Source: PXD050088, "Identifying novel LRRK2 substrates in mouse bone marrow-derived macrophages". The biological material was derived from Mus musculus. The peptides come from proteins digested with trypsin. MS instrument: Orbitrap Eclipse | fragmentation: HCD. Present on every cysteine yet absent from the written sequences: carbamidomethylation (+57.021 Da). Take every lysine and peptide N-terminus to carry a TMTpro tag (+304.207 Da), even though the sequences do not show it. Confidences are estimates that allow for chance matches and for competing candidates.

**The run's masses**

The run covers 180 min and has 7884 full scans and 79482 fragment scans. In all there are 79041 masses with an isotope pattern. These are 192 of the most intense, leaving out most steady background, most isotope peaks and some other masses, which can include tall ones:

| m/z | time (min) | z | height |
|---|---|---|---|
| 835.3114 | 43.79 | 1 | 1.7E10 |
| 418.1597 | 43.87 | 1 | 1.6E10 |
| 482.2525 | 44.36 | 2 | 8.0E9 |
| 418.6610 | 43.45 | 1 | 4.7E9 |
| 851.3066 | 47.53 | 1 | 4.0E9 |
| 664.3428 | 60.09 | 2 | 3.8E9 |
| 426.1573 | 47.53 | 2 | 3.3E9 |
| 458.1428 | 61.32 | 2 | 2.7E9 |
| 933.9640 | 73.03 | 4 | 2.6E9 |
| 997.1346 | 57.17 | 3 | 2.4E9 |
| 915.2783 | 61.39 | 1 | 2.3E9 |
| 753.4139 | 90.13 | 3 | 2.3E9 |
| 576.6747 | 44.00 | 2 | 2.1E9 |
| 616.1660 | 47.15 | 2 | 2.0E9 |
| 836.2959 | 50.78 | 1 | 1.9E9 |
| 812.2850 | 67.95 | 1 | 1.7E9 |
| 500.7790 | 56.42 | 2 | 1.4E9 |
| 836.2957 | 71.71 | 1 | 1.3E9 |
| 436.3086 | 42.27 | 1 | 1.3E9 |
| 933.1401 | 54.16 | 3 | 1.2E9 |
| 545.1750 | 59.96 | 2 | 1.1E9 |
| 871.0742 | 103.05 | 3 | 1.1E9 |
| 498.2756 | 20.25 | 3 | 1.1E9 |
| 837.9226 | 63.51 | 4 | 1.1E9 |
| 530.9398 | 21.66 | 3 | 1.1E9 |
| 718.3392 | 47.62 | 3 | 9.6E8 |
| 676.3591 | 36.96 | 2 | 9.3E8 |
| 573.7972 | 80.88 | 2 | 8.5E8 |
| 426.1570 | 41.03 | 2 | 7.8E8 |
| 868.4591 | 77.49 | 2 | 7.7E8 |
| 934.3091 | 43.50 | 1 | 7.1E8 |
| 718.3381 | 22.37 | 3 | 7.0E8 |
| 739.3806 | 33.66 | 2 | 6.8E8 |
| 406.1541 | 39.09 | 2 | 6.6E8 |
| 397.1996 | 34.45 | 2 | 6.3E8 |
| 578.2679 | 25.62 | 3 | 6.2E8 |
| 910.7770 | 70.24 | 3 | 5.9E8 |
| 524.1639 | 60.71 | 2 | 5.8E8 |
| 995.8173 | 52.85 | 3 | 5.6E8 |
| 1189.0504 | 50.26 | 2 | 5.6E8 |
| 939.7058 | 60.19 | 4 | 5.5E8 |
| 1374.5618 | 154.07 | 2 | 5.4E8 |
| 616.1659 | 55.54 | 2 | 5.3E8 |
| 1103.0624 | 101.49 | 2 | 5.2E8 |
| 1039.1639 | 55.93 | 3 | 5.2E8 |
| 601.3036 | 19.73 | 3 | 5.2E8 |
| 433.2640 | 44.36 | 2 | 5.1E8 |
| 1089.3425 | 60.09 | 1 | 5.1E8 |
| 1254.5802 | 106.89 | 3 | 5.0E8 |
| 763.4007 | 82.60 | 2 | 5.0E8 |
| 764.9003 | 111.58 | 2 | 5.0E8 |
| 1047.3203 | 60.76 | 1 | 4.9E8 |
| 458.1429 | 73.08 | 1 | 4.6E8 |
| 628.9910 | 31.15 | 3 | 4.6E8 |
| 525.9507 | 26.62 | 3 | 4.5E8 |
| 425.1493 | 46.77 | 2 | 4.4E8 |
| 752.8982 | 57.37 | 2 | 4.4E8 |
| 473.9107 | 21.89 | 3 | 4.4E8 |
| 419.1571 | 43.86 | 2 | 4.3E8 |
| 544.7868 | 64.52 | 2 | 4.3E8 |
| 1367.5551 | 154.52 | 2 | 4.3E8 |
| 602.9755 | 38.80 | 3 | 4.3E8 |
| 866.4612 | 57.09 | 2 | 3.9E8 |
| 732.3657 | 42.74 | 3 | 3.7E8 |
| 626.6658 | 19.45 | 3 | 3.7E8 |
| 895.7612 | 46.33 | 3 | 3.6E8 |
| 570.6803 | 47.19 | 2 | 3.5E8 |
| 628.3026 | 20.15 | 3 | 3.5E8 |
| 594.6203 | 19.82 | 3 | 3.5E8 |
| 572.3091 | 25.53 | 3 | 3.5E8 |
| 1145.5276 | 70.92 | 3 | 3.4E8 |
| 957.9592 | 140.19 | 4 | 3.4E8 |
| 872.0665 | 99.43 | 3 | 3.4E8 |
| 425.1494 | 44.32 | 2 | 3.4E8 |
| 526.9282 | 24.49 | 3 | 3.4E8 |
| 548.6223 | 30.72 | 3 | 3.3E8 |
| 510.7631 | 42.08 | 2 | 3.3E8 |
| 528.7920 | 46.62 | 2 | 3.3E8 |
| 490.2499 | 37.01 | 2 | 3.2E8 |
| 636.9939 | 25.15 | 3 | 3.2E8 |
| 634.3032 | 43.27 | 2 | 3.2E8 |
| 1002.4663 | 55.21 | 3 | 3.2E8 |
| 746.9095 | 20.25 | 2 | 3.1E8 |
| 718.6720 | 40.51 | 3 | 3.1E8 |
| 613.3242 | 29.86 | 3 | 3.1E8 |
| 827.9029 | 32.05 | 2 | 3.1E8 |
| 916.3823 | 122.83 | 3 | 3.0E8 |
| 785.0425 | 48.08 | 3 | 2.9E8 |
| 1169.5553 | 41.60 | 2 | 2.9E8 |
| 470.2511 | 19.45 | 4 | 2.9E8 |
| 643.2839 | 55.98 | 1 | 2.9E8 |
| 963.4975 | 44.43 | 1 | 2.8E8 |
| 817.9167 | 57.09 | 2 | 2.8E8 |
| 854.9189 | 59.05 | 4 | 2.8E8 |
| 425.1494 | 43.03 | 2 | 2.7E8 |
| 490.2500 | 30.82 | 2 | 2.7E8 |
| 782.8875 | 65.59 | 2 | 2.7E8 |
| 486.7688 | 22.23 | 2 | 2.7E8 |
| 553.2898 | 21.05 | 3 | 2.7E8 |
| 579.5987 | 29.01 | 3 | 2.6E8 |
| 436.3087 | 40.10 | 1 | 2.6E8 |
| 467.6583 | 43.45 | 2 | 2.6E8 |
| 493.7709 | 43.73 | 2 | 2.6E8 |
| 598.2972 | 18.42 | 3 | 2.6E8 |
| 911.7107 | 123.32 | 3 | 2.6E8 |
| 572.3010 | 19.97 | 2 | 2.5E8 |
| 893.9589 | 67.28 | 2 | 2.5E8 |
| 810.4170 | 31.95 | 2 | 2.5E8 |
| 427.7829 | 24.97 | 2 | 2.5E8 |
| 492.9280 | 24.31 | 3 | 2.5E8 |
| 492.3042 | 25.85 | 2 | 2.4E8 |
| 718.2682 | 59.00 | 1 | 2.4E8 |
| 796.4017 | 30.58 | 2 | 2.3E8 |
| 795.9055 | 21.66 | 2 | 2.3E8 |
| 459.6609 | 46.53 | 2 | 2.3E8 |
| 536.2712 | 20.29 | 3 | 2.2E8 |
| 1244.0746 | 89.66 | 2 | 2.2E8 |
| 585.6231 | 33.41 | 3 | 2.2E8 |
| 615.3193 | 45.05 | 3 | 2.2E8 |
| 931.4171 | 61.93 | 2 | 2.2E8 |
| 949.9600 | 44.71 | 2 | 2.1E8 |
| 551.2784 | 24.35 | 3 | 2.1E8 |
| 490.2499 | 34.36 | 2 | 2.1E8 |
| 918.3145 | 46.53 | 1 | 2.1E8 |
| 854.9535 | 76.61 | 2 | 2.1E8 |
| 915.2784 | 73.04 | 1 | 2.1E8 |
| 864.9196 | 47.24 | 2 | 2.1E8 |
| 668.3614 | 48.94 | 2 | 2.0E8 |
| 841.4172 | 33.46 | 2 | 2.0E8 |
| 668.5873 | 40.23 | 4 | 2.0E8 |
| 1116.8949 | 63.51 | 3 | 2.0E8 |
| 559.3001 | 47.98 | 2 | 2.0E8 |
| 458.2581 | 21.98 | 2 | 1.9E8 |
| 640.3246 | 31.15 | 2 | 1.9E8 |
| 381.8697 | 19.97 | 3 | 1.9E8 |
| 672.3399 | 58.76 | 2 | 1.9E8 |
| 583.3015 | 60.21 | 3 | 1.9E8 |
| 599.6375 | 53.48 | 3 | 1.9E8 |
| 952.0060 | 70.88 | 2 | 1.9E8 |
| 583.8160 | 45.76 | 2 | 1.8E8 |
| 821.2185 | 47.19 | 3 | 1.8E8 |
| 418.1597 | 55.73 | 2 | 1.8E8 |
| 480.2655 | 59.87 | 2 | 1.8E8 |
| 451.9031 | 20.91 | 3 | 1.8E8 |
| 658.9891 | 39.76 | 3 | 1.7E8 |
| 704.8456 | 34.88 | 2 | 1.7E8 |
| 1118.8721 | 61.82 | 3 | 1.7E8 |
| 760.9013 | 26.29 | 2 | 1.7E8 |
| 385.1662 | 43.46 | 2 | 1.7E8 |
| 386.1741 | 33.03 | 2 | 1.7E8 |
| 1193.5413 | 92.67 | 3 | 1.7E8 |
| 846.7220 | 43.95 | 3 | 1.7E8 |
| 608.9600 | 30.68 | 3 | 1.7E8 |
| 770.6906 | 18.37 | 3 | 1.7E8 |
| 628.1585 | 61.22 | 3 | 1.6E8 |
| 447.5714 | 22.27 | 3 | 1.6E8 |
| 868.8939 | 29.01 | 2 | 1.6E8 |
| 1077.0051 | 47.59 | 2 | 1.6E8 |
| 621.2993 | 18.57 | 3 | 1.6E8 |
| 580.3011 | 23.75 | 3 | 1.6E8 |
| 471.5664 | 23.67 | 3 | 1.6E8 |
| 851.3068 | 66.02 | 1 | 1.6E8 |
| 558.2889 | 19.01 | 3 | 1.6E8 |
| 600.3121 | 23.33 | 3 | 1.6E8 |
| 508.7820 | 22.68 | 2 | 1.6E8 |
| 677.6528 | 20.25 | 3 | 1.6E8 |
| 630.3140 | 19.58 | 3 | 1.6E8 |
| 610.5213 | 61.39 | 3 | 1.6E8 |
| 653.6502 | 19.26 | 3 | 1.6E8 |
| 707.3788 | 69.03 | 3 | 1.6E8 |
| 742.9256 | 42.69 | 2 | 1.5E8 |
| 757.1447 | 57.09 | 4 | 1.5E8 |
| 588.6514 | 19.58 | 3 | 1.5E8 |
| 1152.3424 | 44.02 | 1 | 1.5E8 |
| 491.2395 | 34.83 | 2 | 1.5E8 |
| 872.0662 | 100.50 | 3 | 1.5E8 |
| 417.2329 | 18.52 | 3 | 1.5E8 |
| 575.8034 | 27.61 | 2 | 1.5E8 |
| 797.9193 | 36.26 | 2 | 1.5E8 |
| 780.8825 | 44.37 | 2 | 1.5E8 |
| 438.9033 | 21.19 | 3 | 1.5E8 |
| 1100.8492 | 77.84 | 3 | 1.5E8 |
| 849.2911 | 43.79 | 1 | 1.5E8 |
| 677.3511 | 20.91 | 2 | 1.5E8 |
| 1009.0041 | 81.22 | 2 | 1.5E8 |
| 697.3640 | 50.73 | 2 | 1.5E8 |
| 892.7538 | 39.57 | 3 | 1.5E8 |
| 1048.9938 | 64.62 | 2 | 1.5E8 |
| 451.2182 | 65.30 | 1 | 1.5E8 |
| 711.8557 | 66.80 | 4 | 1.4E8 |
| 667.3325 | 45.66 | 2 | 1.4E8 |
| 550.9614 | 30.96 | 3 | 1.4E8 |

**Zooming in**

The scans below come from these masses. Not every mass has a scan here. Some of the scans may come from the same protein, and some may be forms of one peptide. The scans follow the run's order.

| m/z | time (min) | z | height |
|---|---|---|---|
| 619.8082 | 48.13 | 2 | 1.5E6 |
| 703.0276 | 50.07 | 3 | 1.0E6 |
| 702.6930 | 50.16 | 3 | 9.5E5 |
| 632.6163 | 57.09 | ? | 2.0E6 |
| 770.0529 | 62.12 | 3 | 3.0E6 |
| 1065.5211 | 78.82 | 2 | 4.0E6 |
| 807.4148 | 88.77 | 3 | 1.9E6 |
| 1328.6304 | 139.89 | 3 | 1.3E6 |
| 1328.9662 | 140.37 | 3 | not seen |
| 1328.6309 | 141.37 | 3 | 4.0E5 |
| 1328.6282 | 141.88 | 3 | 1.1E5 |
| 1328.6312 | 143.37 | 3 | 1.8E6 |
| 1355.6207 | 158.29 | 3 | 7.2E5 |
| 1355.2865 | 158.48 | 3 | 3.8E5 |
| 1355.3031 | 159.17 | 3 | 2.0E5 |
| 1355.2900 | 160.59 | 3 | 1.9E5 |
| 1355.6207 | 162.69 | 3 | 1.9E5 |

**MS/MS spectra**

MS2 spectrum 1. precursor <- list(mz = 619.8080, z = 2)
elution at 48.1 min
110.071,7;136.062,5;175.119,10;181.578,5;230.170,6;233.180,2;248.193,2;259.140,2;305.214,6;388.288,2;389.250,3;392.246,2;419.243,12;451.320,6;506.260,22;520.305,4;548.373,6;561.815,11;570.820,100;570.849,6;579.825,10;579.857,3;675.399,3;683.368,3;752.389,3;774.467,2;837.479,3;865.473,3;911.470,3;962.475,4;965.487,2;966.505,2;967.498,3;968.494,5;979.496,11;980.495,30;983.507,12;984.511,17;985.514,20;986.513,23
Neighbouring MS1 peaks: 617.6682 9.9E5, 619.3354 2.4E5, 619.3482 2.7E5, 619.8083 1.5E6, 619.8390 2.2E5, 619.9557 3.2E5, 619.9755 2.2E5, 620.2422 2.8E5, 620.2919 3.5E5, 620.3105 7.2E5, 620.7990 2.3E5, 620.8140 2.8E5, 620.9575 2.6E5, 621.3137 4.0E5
First choice: SQYS(ph)LTR 99%
Protein: Ubiquitin-conjugating enzyme E2 Q1 (Ube2q1, Q7TSS2)
Peaks accounted for:
110.071,7 ?;136.062,5 ?;175.119,10 y1;181.578,5 ?;230.170,6 ?;233.180,2 ?;248.193,2 ?;259.140,2 y2-NH3;305.214,6 cleaved tag;388.288,2 ?;389.250,3 y3;392.246,2 b1;419.243,12 ?;451.320,6 ?;506.260,22 ?;520.305,4 b2;548.373,6 ?;561.815,11 ?;570.820,100 precursor-H3PO4^2+;570.849,6 ?;579.825,10 ?;579.857,3 ?;675.399,3 ?;683.368,3 b3;752.389,3 b4-H3PO4;774.467,2 ?;837.479,3 ?;865.473,3 b5-H3PO4;911.470,3 ?;962.475,4 ?;965.487,2 ?;966.505,2 ?;967.498,3 ?;968.494,5 ?;979.496,11 ?;980.495,30 ?;983.507,12 ?;984.511,17 ?;985.514,20 ?;986.513,23 ?

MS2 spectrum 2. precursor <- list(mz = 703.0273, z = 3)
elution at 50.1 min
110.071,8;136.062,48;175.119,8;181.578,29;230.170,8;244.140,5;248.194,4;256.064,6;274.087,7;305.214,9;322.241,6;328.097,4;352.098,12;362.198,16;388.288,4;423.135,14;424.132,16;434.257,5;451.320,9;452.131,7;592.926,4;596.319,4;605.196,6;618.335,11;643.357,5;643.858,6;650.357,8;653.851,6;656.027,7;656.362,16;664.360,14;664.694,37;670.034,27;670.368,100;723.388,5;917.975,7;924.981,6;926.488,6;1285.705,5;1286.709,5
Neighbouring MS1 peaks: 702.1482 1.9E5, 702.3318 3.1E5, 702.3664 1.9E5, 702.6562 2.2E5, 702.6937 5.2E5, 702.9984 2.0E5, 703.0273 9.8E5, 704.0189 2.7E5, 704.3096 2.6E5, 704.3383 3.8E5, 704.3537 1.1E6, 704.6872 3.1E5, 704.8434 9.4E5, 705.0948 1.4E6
First choice: ELRDLQPEPRPES(ph)R with an M+1 precursor 75%
Protein: Suppressor of cytokine signaling 6 (Socs6, Q9JLY0), if the peptide is right
Peaks accounted for:
110.071,8 ?;136.062,48 ?;175.119,8 y1;181.578,29 ?;230.170,8 ?;244.140,5 y2-H3PO4;248.194,4 ?;256.064,6 ?;274.087,7 ?;305.214,9 cleaved tag;322.241,6 ?;328.097,4 ?;352.098,12 ?;362.198,16 y6-H3PO4^2+;388.288,4 ?;423.135,14 ?;424.132,16 ?;434.257,5 b1;451.320,9 ?;452.131,7 ?;592.926,4 ?;596.319,4 ?;605.196,6 ?;618.335,11 ?;643.357,5 b8^2+;643.858,6 b8^2+ isotope;650.357,8 ?;653.851,6 ?;656.027,7 ?;656.362,16 ?;664.360,14 ?;664.694,37 ?;670.034,27 precursor-H3PO4^3+;670.368,100 precursor-H3PO4^3+ isotope;723.388,5 y6-H3PO4;917.975,7 ?;924.981,6 ?;926.488,6 ?;1285.705,5 b8;1286.709,5 b8 isotope

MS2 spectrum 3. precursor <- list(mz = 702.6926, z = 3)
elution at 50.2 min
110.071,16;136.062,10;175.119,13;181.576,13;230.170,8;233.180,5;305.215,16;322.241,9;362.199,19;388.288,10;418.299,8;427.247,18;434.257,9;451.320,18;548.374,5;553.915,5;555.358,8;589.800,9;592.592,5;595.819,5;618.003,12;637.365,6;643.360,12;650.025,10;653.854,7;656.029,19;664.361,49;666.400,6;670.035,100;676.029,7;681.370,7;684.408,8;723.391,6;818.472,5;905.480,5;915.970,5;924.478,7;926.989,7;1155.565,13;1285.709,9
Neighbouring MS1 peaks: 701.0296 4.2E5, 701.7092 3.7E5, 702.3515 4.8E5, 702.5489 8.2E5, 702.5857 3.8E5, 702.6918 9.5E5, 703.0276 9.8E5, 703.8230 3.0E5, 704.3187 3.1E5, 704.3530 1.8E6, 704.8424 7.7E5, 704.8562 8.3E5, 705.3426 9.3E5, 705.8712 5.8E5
First choice: ELRDLQPEPRPES(ph)R 75%
Protein: Suppressor of cytokine signaling 6 (Socs6, Q9JLY0), if the peptide is right
Peaks accounted for:
110.071,16 ?;136.062,10 ?;175.119,13 y1;181.576,13 ?;230.170,8 ?;233.180,5 ?;305.215,16 cleaved tag;322.241,9 ?;362.199,19 y6-H3PO4^2+;388.288,10 ?;418.299,8 ?;427.247,18 ?;434.257,9 b1;451.320,18 ?;548.374,5 ?;553.915,5 ?;555.358,8 ?;589.800,9 ?;592.592,5 ?;595.819,5 y10-H3PO4^2+;618.003,12 ?;637.365,6 ?;643.360,12 b8^2+;650.025,10 ?;653.854,7 ?;656.029,19 ?;664.361,49 ?;666.400,6 ?;670.035,100 precursor-H3PO4^3+;676.029,7 ?;681.370,7 ?;684.408,8 ?;723.391,6 y6-H3PO4;818.472,5 b4;905.480,5 ?;915.970,5 ?;924.478,7 ?;926.989,7 ?;1155.565,13 ?;1285.709,9 b8

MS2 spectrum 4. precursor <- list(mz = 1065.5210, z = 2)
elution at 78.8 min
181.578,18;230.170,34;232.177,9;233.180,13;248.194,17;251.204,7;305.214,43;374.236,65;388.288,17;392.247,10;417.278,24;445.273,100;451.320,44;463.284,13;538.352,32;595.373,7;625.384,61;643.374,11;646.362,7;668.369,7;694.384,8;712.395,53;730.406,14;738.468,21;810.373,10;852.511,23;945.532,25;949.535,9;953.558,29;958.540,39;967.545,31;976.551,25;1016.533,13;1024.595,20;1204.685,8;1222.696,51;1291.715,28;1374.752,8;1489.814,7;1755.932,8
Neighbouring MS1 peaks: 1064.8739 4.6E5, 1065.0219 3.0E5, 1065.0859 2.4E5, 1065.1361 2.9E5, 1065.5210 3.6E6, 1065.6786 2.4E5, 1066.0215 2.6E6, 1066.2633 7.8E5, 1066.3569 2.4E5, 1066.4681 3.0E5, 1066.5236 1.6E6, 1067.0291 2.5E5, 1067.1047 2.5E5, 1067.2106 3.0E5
First choice: S(ph)APTS(ph)PTATNISSK 55% or SAPT(ph)S(ph)PTATNISSK 40%
These differ only in where the modification sits.
Protein: Inactive tyrosine-protein kinase PEAK1 (Peak1, Q69Z38)
Fragments explained for the leading candidate:
181.578,18 ?;230.170,34 ?;232.177,9 ?;233.180,13 ?;248.194,17 ?;251.204,7 ?;305.214,43 cleaved tag;374.236,65 ?;388.288,17 ?;392.247,10 ?;417.278,24 ?;445.273,100 b2-H3PO4;451.320,44 y1;463.284,13 ?;538.352,32 y2;595.373,7 ?;625.384,61 y3;643.374,11 b4-H3PO4;646.362,7 y10-H3PO4^2+;668.369,7 ?;694.384,8 ?;712.395,53 ?;730.406,14 ?;738.468,21 y4;810.373,10 b5-H3PO4;852.511,23 y5;945.532,25 ?;949.535,9 ?;953.558,29 y6;958.540,39 ?;967.545,31 ?;976.551,25 ?;1016.533,13 precursor-H3PO4^2+;1024.595,20 y7;1204.685,8 y9-H2O;1222.696,51 y9;1291.715,28 y10-H3PO4;1374.752,8 ?;1489.814,7 y12-H3PO4;1755.932,8 ?

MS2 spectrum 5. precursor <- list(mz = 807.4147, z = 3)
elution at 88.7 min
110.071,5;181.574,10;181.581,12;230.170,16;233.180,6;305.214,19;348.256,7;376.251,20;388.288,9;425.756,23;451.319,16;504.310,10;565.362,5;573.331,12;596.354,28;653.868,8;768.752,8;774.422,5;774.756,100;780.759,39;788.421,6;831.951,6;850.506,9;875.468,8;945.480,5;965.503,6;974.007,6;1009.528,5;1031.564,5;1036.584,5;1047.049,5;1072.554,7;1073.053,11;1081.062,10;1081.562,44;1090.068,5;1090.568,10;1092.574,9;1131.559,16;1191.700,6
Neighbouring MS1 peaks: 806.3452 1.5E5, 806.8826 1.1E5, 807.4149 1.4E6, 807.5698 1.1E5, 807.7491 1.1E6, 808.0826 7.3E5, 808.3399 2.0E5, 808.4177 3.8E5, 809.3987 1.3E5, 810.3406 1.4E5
First choice: AQS(ph)SGAVEDILDRENK 95%
Protein: BET1-like protein (Bet1l, O35153)
Peaks accounted for:
110.071,5 ?;181.574,10 ?;181.581,12 ?;230.170,16 ?;233.180,6 ?;305.214,19 cleaved tag;348.256,7 a1;376.251,20 b1;388.288,9 ?;425.756,23 y4^2+;451.319,16 y1;504.310,10 b2;565.362,5 y2;573.331,12 b3-H3PO4;596.354,28 y7^2+;653.868,8 y8^2+;768.752,8 ?;774.422,5 ?;774.756,100 precursor-H3PO4^3+;780.759,39 ?;788.421,6 b6-H3PO4;831.951,6 y12^2+;850.506,9 y4;875.468,8 y13^2+;945.480,5 ?;965.503,6 ?;974.007,6 y15-H3PO4^2+;1009.528,5 ?;1031.564,5 ?;1036.584,5 ?;1047.049,5 ?;1072.554,7 ?;1073.053,11 ?;1081.062,10 ?;1081.562,44 ?;1090.068,5 ?;1090.568,10 ?;1092.574,9 ?;1131.559,16 b9-H3PO4;1191.700,6 y7

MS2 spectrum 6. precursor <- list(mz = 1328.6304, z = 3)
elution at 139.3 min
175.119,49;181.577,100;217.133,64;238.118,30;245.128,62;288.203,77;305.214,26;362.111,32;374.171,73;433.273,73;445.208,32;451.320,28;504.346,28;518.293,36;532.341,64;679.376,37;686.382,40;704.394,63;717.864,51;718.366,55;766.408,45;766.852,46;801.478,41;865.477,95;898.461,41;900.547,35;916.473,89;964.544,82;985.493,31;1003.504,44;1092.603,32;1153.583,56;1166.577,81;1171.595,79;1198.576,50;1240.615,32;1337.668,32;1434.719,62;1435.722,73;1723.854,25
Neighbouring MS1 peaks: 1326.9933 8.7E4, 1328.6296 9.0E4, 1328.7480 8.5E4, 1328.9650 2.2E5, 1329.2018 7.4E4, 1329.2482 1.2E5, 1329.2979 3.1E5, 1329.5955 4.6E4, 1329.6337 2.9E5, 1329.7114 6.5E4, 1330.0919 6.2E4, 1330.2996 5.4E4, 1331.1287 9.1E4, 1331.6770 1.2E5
First choice: QVM(ox)SVVQDEESGLPFEAGVEPPS(ph)PASPDSVTELR 80% or QVM(ox)SVVQDEESGLPFEAGVEPPSPAS(ph)PDSVTELR 20%
These differ only in where the modification sits.
Protein: Protein Niban 2 (Niban2, Q8R1F1)
Fragments explained for the leading candidate:
175.119,49 y1;181.577,100 ?;217.133,64 int. PF-CO;238.118,30 ?;245.128,62 int. PF;288.203,77 y2;305.214,26 cleaved tag;362.111,32 int. PPS(ph);374.171,73 int. PFE;433.273,73 b1;445.208,32 int. PFEA;451.320,28 ?;504.346,28 a2;518.293,36 y4;532.341,64 b2;679.376,37 b3;686.382,40 y6-H2O;704.394,63 y6;717.864,51 y14-H3PO4^2+;718.366,55 y14-H3PO4^2+ isotope;766.408,45 b4;766.852,46 y14^2+;801.478,41 b5-CH4SO;865.477,95 b5;898.461,41 y8-H2O;900.547,35 b6-CH4SO;916.473,89 y8;964.544,82 b6;985.493,31 y9-H2O;1003.504,44 y9;1092.603,32 b7;1153.583,56 y11-H2O;1166.577,81 ?;1171.595,79 y11;1198.576,50 ?;1240.615,32 y12-H3PO4;1337.668,32 y13-H3PO4;1434.719,62 y14-H3PO4;1435.722,73 y14-H3PO4 isotope;1723.854,25 ?

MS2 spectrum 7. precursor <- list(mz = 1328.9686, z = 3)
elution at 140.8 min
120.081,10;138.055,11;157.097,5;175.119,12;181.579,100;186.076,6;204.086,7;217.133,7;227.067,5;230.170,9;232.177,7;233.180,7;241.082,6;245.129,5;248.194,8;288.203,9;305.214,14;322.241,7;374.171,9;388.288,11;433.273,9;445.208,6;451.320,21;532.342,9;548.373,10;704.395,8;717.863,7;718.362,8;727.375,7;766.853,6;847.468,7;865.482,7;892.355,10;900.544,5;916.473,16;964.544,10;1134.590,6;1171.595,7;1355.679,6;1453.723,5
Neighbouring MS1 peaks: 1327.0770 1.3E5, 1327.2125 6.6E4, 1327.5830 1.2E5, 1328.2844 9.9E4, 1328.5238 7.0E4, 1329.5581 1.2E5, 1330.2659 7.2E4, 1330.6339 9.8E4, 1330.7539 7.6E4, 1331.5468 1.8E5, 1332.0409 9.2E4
First choice: QVM(ox)SVVQDEESGLPFEAGVEPPS(ph)PASPDSVTELR with an M+1 precursor 75% or QVM(ox)SVVQDEES(ph)GLPFEAGVEPPSPASPDSVTELR with an M+1 precursor 10% or QVM(ox)SVVQDEESGLPFEAGVEPPSPAS(ph)PDSVTELR with an M+1 precursor 5%
These differ only in where the modification sits.
Protein: Protein Niban 2 (Niban2, Q8R1F1)
Fragments explained for the leading candidate:
120.081,10 immonium F;138.055,11 ?;157.097,5 ?;175.119,12 y1;181.579,100 ?;186.076,6 ?;204.086,7 ?;217.133,7 ?;227.067,5 ?;230.170,9 ?;232.177,7 ?;233.180,7 ?;241.082,6 ?;245.129,5 ?;248.194,8 ?;288.203,9 y2;305.214,14 cleaved tag;322.241,7 ?;374.171,9 int. PFE;388.288,11 ?;433.273,9 b1;445.208,6 int. PFEA;451.320,21 ?;532.342,9 b2;548.373,10 ?;704.395,8 y6;717.863,7 y14-H3PO4^2+;718.362,8 y14-H3PO4^2+ isotope;727.375,7 ?;766.853,6 y14^2+;847.468,7 b5-H2O;865.482,7 b5;892.355,10 ?;900.544,5 b6-CH4SO;916.473,16 y8;964.544,10 b6;1134.590,6 ?;1171.595,7 y11;1355.679,6 ?;1453.723,5 ?

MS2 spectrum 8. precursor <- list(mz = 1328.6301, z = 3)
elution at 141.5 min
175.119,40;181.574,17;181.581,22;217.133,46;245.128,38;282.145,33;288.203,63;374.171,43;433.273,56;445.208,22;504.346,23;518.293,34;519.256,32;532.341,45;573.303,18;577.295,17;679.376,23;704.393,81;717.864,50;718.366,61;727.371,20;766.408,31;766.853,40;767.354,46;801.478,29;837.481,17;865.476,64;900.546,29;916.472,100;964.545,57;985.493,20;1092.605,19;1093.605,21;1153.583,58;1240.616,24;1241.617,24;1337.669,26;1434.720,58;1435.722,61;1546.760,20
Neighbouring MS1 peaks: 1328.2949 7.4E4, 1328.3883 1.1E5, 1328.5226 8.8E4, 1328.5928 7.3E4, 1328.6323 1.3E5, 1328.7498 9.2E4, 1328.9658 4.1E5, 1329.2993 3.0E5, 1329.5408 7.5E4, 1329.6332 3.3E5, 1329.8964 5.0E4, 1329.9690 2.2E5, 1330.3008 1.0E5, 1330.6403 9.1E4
First choice: QVM(ox)SVVQDEESGLPFEAGVEPPSPAS(ph)PDSVTELR 99%
Protein: Protein Niban 2 (Niban2, Q8R1F1)
Peaks accounted for:
175.119,40 y1;181.574,17 ?;181.581,22 ?;217.133,46 int. PF-CO;245.128,38 int. PF;282.145,33 int. PPS;288.203,63 y2;374.171,43 int. PFE;433.273,56 b1;445.208,22 int. PFEA;504.346,23 a2;518.293,34 y4;519.256,32 ?;532.341,45 b2;573.303,18 ?;577.295,17 y11-H3PO4^2+;679.376,23 b3;704.393,81 y6;717.864,50 y14-H3PO4^2+;718.366,61 y14-H3PO4^2+ isotope;727.371,20 ?;766.408,31 b4;766.853,40 y14^2+;767.354,46 y14^2+ isotope;801.478,29 b5-CH4SO;837.481,17 a5;865.476,64 b5;900.546,29 b6-CH4SO;916.472,100 y8;964.545,57 b6;985.493,20 y9-H3PO4;1092.605,19 b7;1093.605,21 b7 isotope;1153.583,58 y11-H3PO4;1240.616,24 y12-H3PO4;1241.617,24 y12-H3PO4 isotope;1337.669,26 y13-H3PO4;1434.720,58 y14-H3PO4;1435.722,61 y14-H3PO4 isotope;1546.760,20 ?

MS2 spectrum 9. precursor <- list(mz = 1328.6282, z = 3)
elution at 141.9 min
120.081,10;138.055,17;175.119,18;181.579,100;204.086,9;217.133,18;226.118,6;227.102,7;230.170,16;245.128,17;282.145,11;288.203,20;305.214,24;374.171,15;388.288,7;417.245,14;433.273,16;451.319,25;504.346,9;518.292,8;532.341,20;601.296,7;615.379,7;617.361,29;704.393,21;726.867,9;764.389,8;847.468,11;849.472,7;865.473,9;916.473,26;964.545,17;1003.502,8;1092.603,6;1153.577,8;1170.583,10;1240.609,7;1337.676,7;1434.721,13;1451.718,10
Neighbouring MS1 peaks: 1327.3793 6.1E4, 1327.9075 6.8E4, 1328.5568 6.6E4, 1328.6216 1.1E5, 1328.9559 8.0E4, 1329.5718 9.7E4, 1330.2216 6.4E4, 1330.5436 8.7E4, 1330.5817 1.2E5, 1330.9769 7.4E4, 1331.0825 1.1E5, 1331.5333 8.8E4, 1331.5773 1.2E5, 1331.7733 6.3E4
Same precursor as scan 8 and at about the same time. A modification may sit on another residue here, which would move the fragments between the two sites. Recurring here: that scan's b5, b6, b7, y1, y2, y4, y6 and y8.
First choice: QVM(ox)SVVQDEESGLPFEAGVEPPS(ph)PASPDSVTELR 60% or QVM(ox)SVVQDEESGLPFEAGVEPPSPAS(ph)PDSVTELR 30%
These differ only in where the modification sits.
Protein: Protein Niban 2 (Niban2, Q8R1F1)
Fragments explained for the leading candidate:
120.081,10 immonium F;138.055,17 ?;175.119,18 y1;181.579,100 ?;204.086,9 ?;217.133,18 int. PF-CO;226.118,6 ?;227.102,7 int. EP;230.170,16 ?;245.128,17 int. PF;282.145,11 ?;288.203,20 y2;305.214,24 cleaved tag;374.171,15 int. PFE;388.288,7 ?;417.245,14 y3;433.273,16 b1;451.319,25 ?;504.346,9 a2;518.292,8 y4;532.341,20 b2;601.296,7 int. PFEAGV;615.379,7 b3-CH4SO;617.361,29 y5;704.393,21 y6;726.867,9 ?;764.389,8 ?;847.468,11 b5-H2O;849.472,7 ?;865.473,9 b5;916.473,26 y8;964.545,17 b6;1003.502,8 y9;1092.603,6 b7;1153.577,8 y11-H2O;1170.583,10 ?;1240.609,7 y12-H3PO4;1337.676,7 y13-H3PO4;1434.721,13 y14-H3PO4;1451.718,10 ?

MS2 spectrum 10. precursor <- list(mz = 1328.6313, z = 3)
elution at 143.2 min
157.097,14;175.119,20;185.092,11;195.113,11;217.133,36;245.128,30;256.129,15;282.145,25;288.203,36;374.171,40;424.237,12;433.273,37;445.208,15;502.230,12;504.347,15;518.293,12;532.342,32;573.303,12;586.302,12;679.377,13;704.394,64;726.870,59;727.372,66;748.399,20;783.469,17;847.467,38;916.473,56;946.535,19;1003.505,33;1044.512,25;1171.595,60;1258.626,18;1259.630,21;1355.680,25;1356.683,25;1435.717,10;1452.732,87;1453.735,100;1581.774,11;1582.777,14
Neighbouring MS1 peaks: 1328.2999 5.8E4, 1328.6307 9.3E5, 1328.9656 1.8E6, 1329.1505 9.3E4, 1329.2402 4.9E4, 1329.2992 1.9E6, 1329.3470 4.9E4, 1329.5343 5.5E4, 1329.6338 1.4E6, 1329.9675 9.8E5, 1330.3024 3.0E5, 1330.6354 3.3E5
The same precursor as scan 8, but 2 min later. A modification may sit on another residue here, which would move the fragments between the two sites. Shared peaks include scan 8's b1, b2, b3, y1, y2, y4, y6 and y8.
First choice: QVM(ox)S(ph)VVQDEESGLPFEAGVEPPSPASPDSVTELR 99%
Protein: Protein Niban 2 (Niban2, Q8R1F1)
Peaks accounted for:
157.097,14 int. GV;175.119,20 y1;185.092,11 int. PS;195.113,11 int. PP;217.133,36 int. PF-CO;245.128,30 int. PF;256.129,15 int. SPA;282.145,25 int. PPS;288.203,36 y2;374.171,40 int. PFE;424.237,12 ?;433.273,37 b1;445.208,15 int. PFEA;502.230,12 int. PFEAG;504.347,15 a2;518.293,12 y4;532.342,32 b2;573.303,12 ?;586.302,12 y11^2+;679.377,13 b3;704.394,64 y6;726.870,59 y14^2+;727.372,66 y14^2+ isotope;748.399,20 b4-H3PO4;783.469,17 ?;847.467,38 b5-H3PO4;916.473,56 y8;946.535,19 b6-H3PO4;1003.505,33 y9;1044.512,25 b6;1171.595,60 y11;1258.626,18 y12;1259.630,21 y12 isotope;1355.680,25 y13;1356.683,25 y13 isotope;1435.717,10 y14-NH3;1452.732,87 y14;1453.735,100 y14 isotope;1581.774,11 y15;1582.777,14 y15 isotope

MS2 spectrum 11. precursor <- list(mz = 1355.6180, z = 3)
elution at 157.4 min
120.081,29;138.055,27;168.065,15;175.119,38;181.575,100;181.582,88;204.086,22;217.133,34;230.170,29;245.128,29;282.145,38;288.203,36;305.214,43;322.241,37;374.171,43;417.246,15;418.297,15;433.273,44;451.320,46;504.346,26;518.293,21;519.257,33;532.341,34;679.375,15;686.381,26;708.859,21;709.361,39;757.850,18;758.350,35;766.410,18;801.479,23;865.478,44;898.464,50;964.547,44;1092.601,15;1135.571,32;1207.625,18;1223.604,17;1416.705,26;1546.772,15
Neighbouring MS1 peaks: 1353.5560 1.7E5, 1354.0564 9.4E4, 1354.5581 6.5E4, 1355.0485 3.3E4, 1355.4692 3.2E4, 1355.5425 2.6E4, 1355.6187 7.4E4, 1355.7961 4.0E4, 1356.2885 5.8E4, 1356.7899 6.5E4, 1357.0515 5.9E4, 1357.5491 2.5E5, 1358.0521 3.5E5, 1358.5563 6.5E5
First choice: QVM(ox)SVVQDEESGLPFEAGVEPPSPAS(ph)PDS(ph)VTELR with an M+1 precursor 65% or QVM(ox)SVVQDEESGLPFEAGVEPPS(ph)PASPDS(ph)VTELR with an M+1 precursor 20%
These differ only in where the modification sits.
Protein: Protein Niban 2 (Niban2, Q8R1F1)
Fragments explained for the leading candidate:
120.081,29 immonium F;138.055,27 ?;168.065,15 ?;175.119,38 y1;181.575,100 ?;181.582,88 ?;204.086,22 ?;217.133,34 ?;230.170,29 ?;245.128,29 ?;282.145,38 int. PPS;288.203,36 y2;305.214,43 cleaved tag;322.241,37 ?;374.171,43 int. PFE;417.246,15 y3;418.297,15 ?;433.273,44 b1;451.320,46 ?;504.346,26 a2;518.293,21 y4;519.257,33 ?;532.341,34 b2;679.375,15 b3;686.381,26 y6-H3PO4;708.859,21 ?;709.361,39 ?;757.850,18 y14-H3PO4^2+;758.350,35 y14-H3PO4^2+ isotope;766.410,18 b4;801.479,23 b5-CH4SO;865.478,44 b5;898.464,50 y8-H3PO4;964.547,44 b6;1092.601,15 b7;1135.571,32 ?;1207.625,18 b8;1223.604,17 ?;1416.705,26 ?;1546.772,15 ?

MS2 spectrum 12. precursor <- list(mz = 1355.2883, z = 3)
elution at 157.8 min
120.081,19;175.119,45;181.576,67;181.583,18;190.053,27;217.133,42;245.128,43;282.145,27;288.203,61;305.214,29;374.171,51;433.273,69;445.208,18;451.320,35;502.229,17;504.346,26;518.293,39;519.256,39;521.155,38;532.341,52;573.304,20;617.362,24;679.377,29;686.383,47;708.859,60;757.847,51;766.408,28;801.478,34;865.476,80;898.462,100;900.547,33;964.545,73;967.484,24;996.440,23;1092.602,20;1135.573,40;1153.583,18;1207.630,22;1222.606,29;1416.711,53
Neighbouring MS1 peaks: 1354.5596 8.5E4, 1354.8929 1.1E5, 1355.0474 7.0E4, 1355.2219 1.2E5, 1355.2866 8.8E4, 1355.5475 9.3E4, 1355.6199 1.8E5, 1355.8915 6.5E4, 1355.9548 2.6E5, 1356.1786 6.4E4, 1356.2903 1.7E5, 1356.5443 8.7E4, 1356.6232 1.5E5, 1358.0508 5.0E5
Relative to scan 10, the neutral mass is about 79.97 Da heavier. Shared peaks include scan 10's b1, b2, b3, y1, y2 and y4. Moved by the same mass: scan 10's y8 to 996.440.
First choice: QVM(ox)SVVQDEESGLPFEAGVEPPS(ph)PASPDS(ph)VTELR 75% or QVM(ox)SVVQDEESGLPFEAGVEPPSPAS(ph)PDS(ph)VTELR 10%
These differ only in where the modification sits.
Protein: Protein Niban 2 (Niban2, Q8R1F1)
Fragments explained for the leading candidate:
120.081,19 immonium F;175.119,45 y1;181.576,67 ?;181.583,18 ?;190.053,27 ?;217.133,42 int. PF-CO;245.128,43 int. PF;282.145,27 ?;288.203,61 y2;305.214,29 cleaved tag;374.171,51 int. PFE;433.273,69 b1;445.208,18 int. PFEA;451.320,35 ?;502.229,17 int. PFEAG;504.346,26 a2;518.293,39 y4;519.256,39 ?;521.155,38 ?;532.341,52 b2;573.304,20 ?;617.362,24 y5;679.377,29 b3;686.383,47 y6-H3PO4;708.859,60 ?;757.847,51 y14-H3PO4^2+;766.408,28 b4;801.478,34 b5-CH4SO;865.476,80 b5;898.462,100 y8-H3PO4;900.547,33 b6-CH4SO;964.545,73 b6;967.484,24 ?;996.440,23 y8;1092.602,20 b7;1135.573,40 ?;1153.583,18 y11-H3PO4;1207.630,22 b8;1222.606,29 ?;1416.711,53 ?

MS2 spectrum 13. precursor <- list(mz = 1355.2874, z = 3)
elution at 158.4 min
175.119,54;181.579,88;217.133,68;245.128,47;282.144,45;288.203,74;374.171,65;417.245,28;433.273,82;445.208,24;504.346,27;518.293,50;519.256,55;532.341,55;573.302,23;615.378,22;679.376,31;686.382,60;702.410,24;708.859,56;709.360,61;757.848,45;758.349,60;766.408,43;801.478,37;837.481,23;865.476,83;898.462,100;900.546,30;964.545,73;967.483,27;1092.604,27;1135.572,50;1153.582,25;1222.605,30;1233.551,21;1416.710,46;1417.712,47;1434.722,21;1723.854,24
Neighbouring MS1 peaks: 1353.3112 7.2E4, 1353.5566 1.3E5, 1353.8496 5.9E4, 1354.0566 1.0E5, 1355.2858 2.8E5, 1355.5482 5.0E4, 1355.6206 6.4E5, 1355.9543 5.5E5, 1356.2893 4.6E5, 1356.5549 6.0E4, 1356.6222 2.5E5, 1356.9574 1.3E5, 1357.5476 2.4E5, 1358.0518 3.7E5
First choice: QVM(ox)SVVQDEESGLPFEAGVEPPS(ph)PASPDS(ph)VTELR 35% or QVM(ox)SVVQDEES(ph)GLPFEAGVEPPSPASPDS(ph)VTELR 30% or QVM(ox)SVVQDEESGLPFEAGVEPPSPAS(ph)PDS(ph)VTELR 25%
These differ only in where the modification sits.
Protein: Protein Niban 2 (Niban2, Q8R1F1)
Fragments explained for the leading candidate:
175.119,54 y1;181.579,88 ?;217.133,68 int. PF-CO;245.128,47 int. PF;282.144,45 ?;288.203,74 y2;374.171,65 int. PFE;417.245,28 y3;433.273,82 b1;445.208,24 int. PFEA;504.346,27 a2;518.293,50 y4;519.256,55 ?;532.341,55 b2;573.302,23 ?;615.378,22 b3-CH4SO;679.376,31 b3;686.382,60 y6-H3PO4;702.410,24 b4-CH4SO;708.859,56 ?;709.360,61 ?;757.848,45 y14-H3PO4^2+;758.349,60 y14-H3PO4^2+ isotope;766.408,43 b4;801.478,37 b5-CH4SO;837.481,23 a5;865.476,83 b5;898.462,100 y8-H3PO4;900.546,30 b6-CH4SO;964.545,73 b6;967.483,27 ?;1092.604,27 b7;1135.572,50 ?;1153.582,25 y11-H3PO4;1222.605,30 ?;1233.551,21 y11-H2O;1416.710,46 ?;1417.712,47 ?;1434.722,21 ?;1723.854,24 ?

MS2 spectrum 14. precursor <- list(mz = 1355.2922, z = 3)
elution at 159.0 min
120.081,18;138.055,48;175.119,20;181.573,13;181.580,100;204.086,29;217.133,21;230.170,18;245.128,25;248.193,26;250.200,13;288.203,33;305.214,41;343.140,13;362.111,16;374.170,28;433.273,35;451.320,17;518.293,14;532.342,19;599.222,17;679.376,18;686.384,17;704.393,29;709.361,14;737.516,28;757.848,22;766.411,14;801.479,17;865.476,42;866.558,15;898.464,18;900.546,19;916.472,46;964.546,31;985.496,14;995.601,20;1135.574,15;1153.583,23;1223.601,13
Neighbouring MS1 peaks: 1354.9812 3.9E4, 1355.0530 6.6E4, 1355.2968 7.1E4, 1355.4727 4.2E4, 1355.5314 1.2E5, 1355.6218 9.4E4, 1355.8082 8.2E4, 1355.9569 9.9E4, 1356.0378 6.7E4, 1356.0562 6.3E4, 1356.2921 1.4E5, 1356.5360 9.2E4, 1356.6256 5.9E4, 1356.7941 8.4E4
Relative to scan 10, the neutral mass is about 79.98 Da heavier. The peaks in common include scan 10's b1, b2, b3, y1, y2, y4, y6 and y8.
First choice: QVM(ox)SVVQDEESGLPFEAGVEPPS(ph)PAS(ph)PDSVTELR 85% or QVM(ox)SVVQDEES(ph)GLPFEAGVEPPSPAS(ph)PDSVTELR 5%
These differ only in where the modification sits.
Protein: Protein Niban 2 (Niban2, Q8R1F1)
Fragments explained for the leading candidate:
120.081,18 immonium F;138.055,48 ?;175.119,20 y1;181.573,13 ?;181.580,100 ?;204.086,29 ?;217.133,21 int. PF-CO;230.170,18 ?;245.128,25 int. PF;248.193,26 ?;250.200,13 ?;288.203,33 y2;305.214,41 cleaved tag;343.140,13 ?;362.111,16 int. PPS(ph);374.170,28 int. PFE;433.273,35 b1;451.320,17 ?;518.293,14 y4;532.342,19 b2;599.222,17 ?;679.376,18 b3;686.384,17 y6-H2O;704.393,29 y6;709.361,14 ?;737.516,28 ?;757.848,22 y14-H3PO4^2+;766.411,14 b4;801.479,17 b5-CH4SO;865.476,42 b5;866.558,15 ?;898.464,18 y8-H2O;900.546,19 b6-CH4SO;916.472,46 y8;964.546,31 b6;985.496,14 y9-H3PO4;995.601,20 ?;1135.574,15 ?;1153.583,23 y11-H3PO4;1223.601,13 ?

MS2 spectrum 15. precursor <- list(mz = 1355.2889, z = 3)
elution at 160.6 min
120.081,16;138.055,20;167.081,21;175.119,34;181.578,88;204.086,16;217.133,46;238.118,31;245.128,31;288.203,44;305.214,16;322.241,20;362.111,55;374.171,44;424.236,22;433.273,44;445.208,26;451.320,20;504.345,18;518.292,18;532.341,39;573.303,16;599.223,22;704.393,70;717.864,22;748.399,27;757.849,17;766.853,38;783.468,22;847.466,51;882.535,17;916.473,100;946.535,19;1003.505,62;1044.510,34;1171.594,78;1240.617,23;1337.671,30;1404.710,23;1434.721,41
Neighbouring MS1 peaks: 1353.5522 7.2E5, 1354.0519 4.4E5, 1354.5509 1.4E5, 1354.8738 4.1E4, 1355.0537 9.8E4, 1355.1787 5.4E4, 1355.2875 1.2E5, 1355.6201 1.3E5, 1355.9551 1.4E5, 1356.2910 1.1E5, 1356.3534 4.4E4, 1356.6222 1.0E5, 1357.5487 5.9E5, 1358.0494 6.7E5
The same precursor as scan 14, but 2 min later. A modification may sit on another residue here, which would move the fragments between the two sites. Recurring here: scan 14's b1, b2, y1, y2, y4, y6 and y8.
First choice: QVM(ox)S(ph)VVQDEESGLPFEAGVEPPS(ph)PASPDSVTELR 90%
Protein: Protein Niban 2 (Niban2, Q8R1F1)
Peaks accounted for:
120.081,16 immonium F;138.055,20 ?;167.081,21 ?;175.119,34 y1;181.578,88 ?;204.086,16 ?;217.133,46 int. PF-CO;238.118,31 ?;245.128,31 int. PF;288.203,44 y2;305.214,16 cleaved tag;322.241,20 ?;362.111,55 int. PPS(ph);374.171,44 int. PFE;424.236,22 ?;433.273,44 b1;445.208,26 int. PFEA;451.320,20 ?;504.345,18 a2;518.292,18 y4;532.341,39 b2;573.303,16 ?;599.223,22 ?;704.393,70 y6;717.864,22 y14-H3PO4^2+;748.399,27 b4-H3PO4;757.849,17 y14-H2O^2+;766.853,38 y14^2+;783.468,22 ?;847.466,51 b5-H3PO4;882.535,17 ?;916.473,100 y8;946.535,19 b6-H3PO4;1003.505,62 y9;1044.510,34 b6;1171.594,78 y11;1240.617,23 y12-H3PO4;1337.671,30 y13-H3PO4;1404.710,23 ?;1434.721,41 y14-H3PO4

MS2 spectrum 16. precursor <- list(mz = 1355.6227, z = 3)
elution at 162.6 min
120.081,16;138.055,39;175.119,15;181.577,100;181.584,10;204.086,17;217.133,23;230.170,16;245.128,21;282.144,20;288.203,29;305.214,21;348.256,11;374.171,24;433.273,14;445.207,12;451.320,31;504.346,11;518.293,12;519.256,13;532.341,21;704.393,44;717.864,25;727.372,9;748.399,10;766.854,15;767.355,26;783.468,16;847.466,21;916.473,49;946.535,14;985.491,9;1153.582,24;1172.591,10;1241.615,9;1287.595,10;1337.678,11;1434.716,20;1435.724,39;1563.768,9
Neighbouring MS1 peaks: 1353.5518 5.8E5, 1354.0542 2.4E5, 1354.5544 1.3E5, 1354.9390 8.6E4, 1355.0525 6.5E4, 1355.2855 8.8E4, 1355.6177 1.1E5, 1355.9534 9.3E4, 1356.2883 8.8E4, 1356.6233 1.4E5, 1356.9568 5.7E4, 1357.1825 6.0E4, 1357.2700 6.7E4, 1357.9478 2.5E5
First choice: QVM(ox)S(ph)VVQDEESGLPFEAGVEPPSPAS(ph)PDSVTELR with an M+1 precursor 98%
Protein: Protein Niban 2 (Niban2, Q8R1F1)
Peaks accounted for:
120.081,16 immonium F;138.055,39 ?;175.119,15 y1;181.577,100 ?;181.584,10 ?;204.086,17 ?;217.133,23 int. PF-CO;230.170,16 ?;245.128,21 int. PF;282.144,20 int. PPS;288.203,29 y2;305.214,21 cleaved tag;348.256,11 ?;374.171,24 int. PFE;433.273,14 b1;445.207,12 int. PFEA;451.320,31 ?;504.346,11 a2;518.293,12 y4;519.256,13 ?;532.341,21 b2;704.393,44 y6;717.864,25 y14-H3PO4^2+;727.372,9 ?;748.399,10 b4-H3PO4;766.854,15 y14^2+;767.355,26 y14^2+ isotope;783.468,16 ?;847.466,21 b5-H3PO4;916.473,49 y8;946.535,14 b6-H3PO4;985.491,9 y9-H3PO4;1153.582,24 y11-H3PO4;1172.591,10 ?;1241.615,9 ?;1287.595,10 b8;1337.678,11 y13-H3PO4;1434.716,20 y14-H3PO4;1435.724,39 y14-H3PO4 isotope;1563.768,9 y15-H3PO4

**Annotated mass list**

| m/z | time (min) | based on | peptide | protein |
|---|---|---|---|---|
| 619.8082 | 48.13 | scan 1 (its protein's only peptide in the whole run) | SQYS(ph)LTR | Ube2q1 (rests on one peptide) |
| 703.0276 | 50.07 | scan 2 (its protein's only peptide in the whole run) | ELRDLQPEPRPES(ph)R with an M+1 precursor (uncertain) | Socs6, if the peptide is right (rests on one peptide) |
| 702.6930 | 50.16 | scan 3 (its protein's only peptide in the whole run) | ELRDLQPEPRPES(ph)R (uncertain) | Socs6, if the peptide is right (rests on one peptide) |
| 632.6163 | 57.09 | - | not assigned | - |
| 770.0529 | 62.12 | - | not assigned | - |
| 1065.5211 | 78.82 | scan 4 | S(ph)APTS(ph)PTATNISSK (site uncertain) | Peak1 |
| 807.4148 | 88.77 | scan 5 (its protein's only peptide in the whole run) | AQS(ph)SGAVEDILDRENK | Bet1l (rests on one peptide) |
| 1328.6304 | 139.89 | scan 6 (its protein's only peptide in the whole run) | QVM(ox)SVVQDEESGLPFEAGVEPPS(ph)PASPDSVTELR (site uncertain) | Niban2 (rests on one peptide) |
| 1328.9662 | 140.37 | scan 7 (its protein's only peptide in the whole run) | QVM(ox)SVVQDEESGLPFEAGVEPPS(ph)PASPDSVTELR with an M+1 precursor (site uncertain) | Niban2 (rests on one peptide) |
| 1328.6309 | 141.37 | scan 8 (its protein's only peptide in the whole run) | QVM(ox)SVVQDEESGLPFEAGVEPPSPAS(ph)PDSVTELR | Niban2 (rests on one peptide) |
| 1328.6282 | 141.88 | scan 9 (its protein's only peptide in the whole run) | QVM(ox)SVVQDEESGLPFEAGVEPPS(ph)PASPDSVTELR (site uncertain) | Niban2 (rests on one peptide) |
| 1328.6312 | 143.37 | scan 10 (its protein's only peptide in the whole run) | QVM(ox)S(ph)VVQDEESGLPFEAGVEPPSPASPDSVTELR | Niban2 (rests on one peptide) |
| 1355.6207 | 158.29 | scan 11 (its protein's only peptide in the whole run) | QVM(ox)SVVQDEESGLPFEAGVEPPSPAS(ph)PDS(ph)VTELR with an M+1 precursor (site uncertain) | Niban2 (rests on one peptide) |
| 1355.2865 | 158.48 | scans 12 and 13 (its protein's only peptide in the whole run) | QVM(ox)SVVQDEESGLPFEAGVEPPS(ph)PASPDS(ph)VTELR (site uncertain) | Niban2 (rests on one peptide) |
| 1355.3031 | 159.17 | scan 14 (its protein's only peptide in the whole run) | QVM(ox)SVVQDEESGLPFEAGVEPPS(ph)PAS(ph)PDSVTELR (site uncertain) | Niban2 (rests on one peptide) |
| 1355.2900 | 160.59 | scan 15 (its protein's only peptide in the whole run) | QVM(ox)S(ph)VVQDEESGLPFEAGVEPPS(ph)PASPDSVTELR | Niban2 (rests on one peptide) |
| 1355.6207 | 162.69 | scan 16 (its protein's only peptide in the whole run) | QVM(ox)S(ph)VVQDEESGLPFEAGVEPPSPAS(ph)PDSVTELR with an M+1 precursor | Niban2 (rests on one peptide) |